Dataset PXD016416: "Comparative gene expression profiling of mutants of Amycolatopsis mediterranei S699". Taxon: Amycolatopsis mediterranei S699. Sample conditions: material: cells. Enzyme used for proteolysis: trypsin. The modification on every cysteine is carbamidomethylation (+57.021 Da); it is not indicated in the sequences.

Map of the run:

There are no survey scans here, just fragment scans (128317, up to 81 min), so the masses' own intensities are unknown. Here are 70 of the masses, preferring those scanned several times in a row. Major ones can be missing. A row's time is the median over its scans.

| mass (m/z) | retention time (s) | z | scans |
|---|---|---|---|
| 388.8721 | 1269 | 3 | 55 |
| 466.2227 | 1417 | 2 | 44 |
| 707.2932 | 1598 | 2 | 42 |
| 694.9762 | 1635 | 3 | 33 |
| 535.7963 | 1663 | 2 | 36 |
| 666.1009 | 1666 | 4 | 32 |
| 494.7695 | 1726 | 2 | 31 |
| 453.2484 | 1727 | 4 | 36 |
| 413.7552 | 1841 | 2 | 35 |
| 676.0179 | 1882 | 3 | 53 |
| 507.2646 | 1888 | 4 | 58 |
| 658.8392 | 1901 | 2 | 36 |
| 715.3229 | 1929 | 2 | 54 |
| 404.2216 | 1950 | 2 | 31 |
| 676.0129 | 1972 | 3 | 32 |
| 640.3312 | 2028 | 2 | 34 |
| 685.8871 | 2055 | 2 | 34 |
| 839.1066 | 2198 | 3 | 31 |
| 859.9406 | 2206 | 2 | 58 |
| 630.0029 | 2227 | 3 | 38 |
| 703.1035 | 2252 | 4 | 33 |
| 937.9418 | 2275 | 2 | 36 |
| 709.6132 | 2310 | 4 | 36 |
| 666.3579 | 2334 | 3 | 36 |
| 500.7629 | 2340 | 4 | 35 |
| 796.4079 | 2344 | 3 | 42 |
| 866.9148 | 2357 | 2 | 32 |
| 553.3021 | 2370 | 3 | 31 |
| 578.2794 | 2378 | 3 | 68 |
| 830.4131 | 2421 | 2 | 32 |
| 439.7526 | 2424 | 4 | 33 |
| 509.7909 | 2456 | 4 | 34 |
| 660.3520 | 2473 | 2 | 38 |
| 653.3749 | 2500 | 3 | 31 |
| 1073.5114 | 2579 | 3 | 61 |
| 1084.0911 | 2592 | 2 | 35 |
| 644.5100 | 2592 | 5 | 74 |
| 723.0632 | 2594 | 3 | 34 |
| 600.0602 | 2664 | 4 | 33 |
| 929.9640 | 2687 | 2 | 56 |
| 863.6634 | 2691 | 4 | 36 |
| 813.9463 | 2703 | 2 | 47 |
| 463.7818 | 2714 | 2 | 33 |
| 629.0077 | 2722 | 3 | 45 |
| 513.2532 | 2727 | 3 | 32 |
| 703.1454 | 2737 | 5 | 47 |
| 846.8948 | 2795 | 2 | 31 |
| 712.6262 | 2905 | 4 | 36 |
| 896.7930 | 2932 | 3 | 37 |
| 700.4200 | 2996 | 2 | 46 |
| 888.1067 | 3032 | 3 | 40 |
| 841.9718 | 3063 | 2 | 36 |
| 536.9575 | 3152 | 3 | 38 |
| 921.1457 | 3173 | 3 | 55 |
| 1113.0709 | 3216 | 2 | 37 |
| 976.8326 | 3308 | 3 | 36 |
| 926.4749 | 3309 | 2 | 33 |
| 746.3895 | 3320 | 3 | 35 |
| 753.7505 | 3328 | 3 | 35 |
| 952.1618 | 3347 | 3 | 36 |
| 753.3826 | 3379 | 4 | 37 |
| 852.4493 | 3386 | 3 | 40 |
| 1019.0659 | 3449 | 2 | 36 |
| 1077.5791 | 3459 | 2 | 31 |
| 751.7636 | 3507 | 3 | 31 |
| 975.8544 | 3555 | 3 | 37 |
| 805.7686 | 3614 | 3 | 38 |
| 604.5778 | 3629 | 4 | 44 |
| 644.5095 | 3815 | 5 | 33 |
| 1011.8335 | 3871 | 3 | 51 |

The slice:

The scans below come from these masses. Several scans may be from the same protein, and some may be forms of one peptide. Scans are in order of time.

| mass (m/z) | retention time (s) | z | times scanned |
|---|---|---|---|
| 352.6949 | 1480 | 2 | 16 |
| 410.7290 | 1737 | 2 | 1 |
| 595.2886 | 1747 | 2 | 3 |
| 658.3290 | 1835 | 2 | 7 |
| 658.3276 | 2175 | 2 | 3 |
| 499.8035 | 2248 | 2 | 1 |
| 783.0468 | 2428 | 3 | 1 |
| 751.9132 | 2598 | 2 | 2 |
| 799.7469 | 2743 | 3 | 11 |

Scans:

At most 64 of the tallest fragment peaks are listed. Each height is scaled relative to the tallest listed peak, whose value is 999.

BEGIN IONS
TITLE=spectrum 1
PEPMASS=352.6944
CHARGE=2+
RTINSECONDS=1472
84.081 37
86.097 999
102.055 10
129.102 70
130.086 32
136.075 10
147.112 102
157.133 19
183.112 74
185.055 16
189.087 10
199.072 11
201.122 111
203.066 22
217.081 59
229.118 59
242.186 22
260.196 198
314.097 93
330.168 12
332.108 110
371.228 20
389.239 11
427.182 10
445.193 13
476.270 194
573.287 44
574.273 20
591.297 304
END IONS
Labelled peaks: none
Possible peptides: no peptide assigned

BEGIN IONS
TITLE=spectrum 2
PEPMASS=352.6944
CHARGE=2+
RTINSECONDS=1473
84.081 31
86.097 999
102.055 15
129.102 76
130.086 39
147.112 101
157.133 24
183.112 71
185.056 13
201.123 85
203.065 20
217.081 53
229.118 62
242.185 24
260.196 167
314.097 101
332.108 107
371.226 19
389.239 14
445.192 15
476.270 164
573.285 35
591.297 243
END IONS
Labelled peaks: none
Possible peptides: unidentified

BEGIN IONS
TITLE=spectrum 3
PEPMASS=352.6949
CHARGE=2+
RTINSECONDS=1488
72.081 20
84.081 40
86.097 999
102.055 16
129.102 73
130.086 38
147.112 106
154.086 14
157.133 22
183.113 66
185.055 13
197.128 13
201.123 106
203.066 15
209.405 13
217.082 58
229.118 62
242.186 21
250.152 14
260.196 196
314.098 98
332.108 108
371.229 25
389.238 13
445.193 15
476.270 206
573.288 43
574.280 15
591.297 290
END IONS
Labelled peaks: none
Possible peptides: unidentified

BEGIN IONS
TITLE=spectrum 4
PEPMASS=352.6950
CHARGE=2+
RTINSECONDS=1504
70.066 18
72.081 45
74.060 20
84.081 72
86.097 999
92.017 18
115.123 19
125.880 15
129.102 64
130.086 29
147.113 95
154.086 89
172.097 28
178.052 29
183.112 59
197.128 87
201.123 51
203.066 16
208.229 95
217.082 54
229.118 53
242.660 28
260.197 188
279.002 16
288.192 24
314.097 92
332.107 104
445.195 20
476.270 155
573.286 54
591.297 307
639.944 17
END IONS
Labelled peaks: none
Possible peptides: no confident match

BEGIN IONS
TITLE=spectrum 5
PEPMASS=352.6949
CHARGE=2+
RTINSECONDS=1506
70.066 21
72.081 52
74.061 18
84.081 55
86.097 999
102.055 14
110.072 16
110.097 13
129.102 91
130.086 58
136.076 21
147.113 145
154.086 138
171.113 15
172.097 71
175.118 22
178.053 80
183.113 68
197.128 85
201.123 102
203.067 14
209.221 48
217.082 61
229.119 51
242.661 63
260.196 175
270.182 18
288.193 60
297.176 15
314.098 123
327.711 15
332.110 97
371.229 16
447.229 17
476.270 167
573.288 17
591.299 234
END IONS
Labelled peaks: none
Possible peptides: unknown

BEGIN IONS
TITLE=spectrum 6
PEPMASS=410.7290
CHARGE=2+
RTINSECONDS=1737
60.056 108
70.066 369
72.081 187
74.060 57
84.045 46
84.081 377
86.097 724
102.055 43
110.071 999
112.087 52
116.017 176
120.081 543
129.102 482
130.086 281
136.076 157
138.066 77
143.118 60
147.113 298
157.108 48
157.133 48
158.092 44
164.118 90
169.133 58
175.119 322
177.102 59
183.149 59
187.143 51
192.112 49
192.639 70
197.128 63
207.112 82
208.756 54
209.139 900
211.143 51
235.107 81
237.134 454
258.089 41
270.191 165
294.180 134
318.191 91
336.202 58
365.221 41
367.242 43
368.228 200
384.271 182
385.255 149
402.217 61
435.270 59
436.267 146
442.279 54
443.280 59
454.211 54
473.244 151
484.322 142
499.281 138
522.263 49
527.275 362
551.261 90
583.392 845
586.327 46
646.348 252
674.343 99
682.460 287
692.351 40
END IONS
Labelled peaks: none
Possible peptides: none found
Several fragments fit a peptide of similar m/z: HVVVPLR/2 at m/z 410.26, with y1 175.119, b2 237.134, b3 336.202, y3 385.255, b4 435.270, y4 484.322, y5 583.392, y6 682.460

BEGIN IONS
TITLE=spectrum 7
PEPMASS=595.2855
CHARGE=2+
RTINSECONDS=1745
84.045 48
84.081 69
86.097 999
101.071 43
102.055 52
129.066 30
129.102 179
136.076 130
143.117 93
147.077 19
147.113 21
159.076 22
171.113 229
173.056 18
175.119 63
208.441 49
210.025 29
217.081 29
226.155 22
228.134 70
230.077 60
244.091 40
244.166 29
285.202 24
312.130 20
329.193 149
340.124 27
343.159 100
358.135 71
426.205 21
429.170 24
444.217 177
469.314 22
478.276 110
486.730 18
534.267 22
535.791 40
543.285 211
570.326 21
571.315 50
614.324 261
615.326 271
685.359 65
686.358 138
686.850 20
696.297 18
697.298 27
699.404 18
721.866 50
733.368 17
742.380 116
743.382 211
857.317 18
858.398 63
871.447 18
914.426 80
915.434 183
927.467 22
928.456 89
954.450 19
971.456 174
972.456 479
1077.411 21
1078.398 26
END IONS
Labelled peaks: none
Possible peptides: unassigned

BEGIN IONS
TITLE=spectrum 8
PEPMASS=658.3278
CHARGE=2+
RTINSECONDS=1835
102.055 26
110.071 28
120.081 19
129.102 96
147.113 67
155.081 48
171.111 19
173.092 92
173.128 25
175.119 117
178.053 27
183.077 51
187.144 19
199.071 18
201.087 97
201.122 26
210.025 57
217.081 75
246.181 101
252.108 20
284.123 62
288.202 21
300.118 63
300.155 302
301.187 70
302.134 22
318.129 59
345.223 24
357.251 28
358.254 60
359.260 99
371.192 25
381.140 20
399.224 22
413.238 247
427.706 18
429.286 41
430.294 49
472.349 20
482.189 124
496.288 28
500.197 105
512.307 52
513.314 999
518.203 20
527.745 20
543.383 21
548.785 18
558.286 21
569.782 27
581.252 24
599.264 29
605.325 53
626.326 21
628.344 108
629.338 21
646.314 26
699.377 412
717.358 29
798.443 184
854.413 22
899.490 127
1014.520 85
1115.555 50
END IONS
Labelled peaks:
ion	m/z
y1	175.119
y2	288.202
y4	513.314
y5	628.344
y6	699.377
y7	798.443
y8	899.490
y9	1014.520
y10^2	558.286
b2	201.087
b3	302.134
b5	518.203
y4-NH3	496.288
b2-H2O	183.077
b3-H2O	284.123
b5-H2O	500.197
b6-H2O	599.264
a1	102.055
a2	173.092
internal VA	171.111
internal TV-CO	173.128
internal TD-H2O	199.071
internal TV	201.122
internal TD	217.081
internal TDT-H2O	300.118
internal TDT	318.129
Possible peptides:
  EATDTVADPQIR [almost certain, 99%]
Source protein: Carbon monoxide dehydrogenase medium subunit (RAM_09500, A0A9R0NTP0)

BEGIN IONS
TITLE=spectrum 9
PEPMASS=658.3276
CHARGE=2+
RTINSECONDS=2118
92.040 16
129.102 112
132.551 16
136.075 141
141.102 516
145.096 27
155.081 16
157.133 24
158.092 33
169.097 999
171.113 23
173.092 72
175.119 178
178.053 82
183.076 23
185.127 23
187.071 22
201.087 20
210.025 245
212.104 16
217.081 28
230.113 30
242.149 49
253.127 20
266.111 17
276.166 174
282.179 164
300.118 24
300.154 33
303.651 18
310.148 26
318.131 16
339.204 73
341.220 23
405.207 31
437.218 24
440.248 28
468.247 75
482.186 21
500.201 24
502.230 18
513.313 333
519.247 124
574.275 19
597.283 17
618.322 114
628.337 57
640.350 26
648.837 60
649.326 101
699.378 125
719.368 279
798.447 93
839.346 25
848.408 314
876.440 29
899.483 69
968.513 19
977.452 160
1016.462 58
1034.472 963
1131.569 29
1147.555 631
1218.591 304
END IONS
Same precursor as scan 8, but 5 min later. Recurring here: scan 8's b2, y1, y4, y5, y6, y7 and y8.
Labelled peaks:
ion	m/z
y1	175.119
y4	513.313
y5	628.337
y6	699.378
y7	798.447
y8	899.483
b2	201.087
y1-NH3	158.092
b2-H2O	183.076
b5-H2O	500.201
a2	173.092
p-H2O^2	649.326
Possible peptides:
  EATDTVADPQIR [almost certain, 98%]
Source protein: Carbon monoxide dehydrogenase medium subunit (RAM_09500, A0A9R0NTP0)
Probable co-eluting peptide: PALGEETVNETR/2 at m/z 658.33, with b2 169.097, y2 276.166, b3 282.179, b4 339.204, y3 405.207, b5 468.247, y5 618.322, y6 719.368, y7 848.408, y8 977.452, y9 1034.472, y10 1147.555, y11 1218.591

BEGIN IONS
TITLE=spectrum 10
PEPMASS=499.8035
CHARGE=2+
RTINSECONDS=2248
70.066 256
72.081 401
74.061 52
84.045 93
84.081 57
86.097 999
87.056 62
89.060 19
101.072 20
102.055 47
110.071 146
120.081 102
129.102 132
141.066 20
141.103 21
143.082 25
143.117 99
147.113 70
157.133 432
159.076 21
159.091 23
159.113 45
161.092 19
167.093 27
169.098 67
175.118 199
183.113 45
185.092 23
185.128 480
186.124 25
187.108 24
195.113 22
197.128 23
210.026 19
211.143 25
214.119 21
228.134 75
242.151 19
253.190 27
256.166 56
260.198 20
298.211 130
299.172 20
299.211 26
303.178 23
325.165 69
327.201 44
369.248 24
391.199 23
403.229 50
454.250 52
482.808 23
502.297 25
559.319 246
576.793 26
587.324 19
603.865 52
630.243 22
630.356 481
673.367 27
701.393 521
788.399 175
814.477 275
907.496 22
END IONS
Labelled peaks:
ion	m/z
y1	175.118
y3	403.229
y4	502.297
y5	559.319
y6	630.356
y7	701.393
y8	814.477
b2	185.128
b3	298.211
b4	369.248
a2	157.133
internal AA	143.082
internal AGV	228.134
internal LAA	256.166
internal AAGV	299.172
internal AGVV	327.201
Imm-V	72.081
Imm-E-H2O	84.045
Imm-L/I	86.097
Imm-E	102.055
Possible peptides:
  ALLAAGVVER [almost certain, 99%]
Source protein: DEAD/DEAH box helicase (RAM_04415, A0A9R0U6D0)

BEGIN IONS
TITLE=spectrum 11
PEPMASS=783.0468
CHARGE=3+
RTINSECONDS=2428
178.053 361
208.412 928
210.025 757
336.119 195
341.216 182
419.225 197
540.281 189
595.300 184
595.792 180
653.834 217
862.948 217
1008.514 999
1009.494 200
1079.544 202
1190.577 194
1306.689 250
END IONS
Labelled peaks:
ion	m/z
y9	1008.514
y10	1079.544
y10^2	540.281
y12	1306.689
y12^2	653.834
y16^2	862.948
y11-NH3	1190.577
y11-H2O^2	595.300
y11-NH3^2	595.792
internal GYD	336.119
Possible peptides:
  AGYDTDGYVVVQAPDHVVENAK [about even, 60%]
Source protein: DEAD/DEAH box helicase (RAM_04415, A0A9R0U6D0), if the peptide is right

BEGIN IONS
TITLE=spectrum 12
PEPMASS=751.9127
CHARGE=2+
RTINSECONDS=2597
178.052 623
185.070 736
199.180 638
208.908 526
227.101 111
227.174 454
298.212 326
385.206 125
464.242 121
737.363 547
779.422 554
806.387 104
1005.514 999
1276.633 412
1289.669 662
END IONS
Labelled peaks:
ion	m/z
y7	779.422
y9	1005.514
y12	1276.633
b2	227.174
b3	298.212
a2	199.180
internal EP	227.101
internal IAAE	385.206
Possible peptides:
  LIAAEPEPLTSSFK [highly likely, 90%]
Source protein: DEAD/DEAH box helicase (RAM_04415, A0A9R0U6D0)

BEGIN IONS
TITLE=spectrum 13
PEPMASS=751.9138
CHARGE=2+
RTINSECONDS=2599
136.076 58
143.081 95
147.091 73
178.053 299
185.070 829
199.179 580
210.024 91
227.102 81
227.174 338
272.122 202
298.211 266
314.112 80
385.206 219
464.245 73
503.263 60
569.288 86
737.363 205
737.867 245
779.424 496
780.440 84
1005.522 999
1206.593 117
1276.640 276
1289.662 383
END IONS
The same precursor as scan 12 and at about the same time. Recurring here: scan 12's b2, b3, y7, y9 and y12.
Labelled peaks:
ion	m/z
y5	569.288
y7	779.424
y9	1005.522
y9^2	503.263
y12	1276.640
b2	227.174
b3	298.211
a2	199.179
internal AA	143.081
internal EP	227.102
internal AAE	272.122
internal IAAE	385.206
Possible peptides:
  LIAAEPEPLTSSFK [highly likely, 90%]
Source protein: DEAD/DEAH box helicase (RAM_04415, A0A9R0U6D0)

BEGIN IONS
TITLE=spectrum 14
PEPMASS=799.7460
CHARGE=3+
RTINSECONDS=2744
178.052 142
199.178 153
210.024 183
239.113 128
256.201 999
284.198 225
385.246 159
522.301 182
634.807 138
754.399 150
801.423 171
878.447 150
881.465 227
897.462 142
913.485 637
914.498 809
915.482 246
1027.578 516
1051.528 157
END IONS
Labelled peaks: none
Possible peptides: not identified

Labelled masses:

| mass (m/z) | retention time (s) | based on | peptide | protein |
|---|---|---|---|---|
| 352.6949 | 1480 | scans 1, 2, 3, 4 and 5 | unknown | - |
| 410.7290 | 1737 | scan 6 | unknown | - |
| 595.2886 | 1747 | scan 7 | unknown | - |
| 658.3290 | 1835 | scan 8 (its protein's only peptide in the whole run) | EATDTVADPQIR | Carbon monoxide dehydrogenase medium subunit (A0A9R0NTP0) (rests on one peptide) |
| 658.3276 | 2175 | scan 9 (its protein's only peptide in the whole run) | EATDTVADPQIR | Carbon monoxide dehydrogenase medium subunit (A0A9R0NTP0) (rests on one peptide) |
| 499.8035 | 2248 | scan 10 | ALLAAGVVER | DEAD/DEAH box helicase (A0A9R0U6D0) |
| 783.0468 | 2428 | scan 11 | AGYDTDGYVVVQAPDHVVENAK (uncertain) | DEAD/DEAH box helicase (A0A9R0U6D0), if the peptide is right |
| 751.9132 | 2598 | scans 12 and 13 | LIAAEPEPLTSSFK | DEAD/DEAH box helicase (A0A9R0U6D0) |
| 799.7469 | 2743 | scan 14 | unknown | - |

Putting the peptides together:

- Scans 10, 12 and 13: 2 peptides of DEAD/DEAH box helicase (RAM_04415, A0A9R0U6D0). These scans cover residues 418-431 and 478-487 of its 834 residues. Scan 11 may belong here too.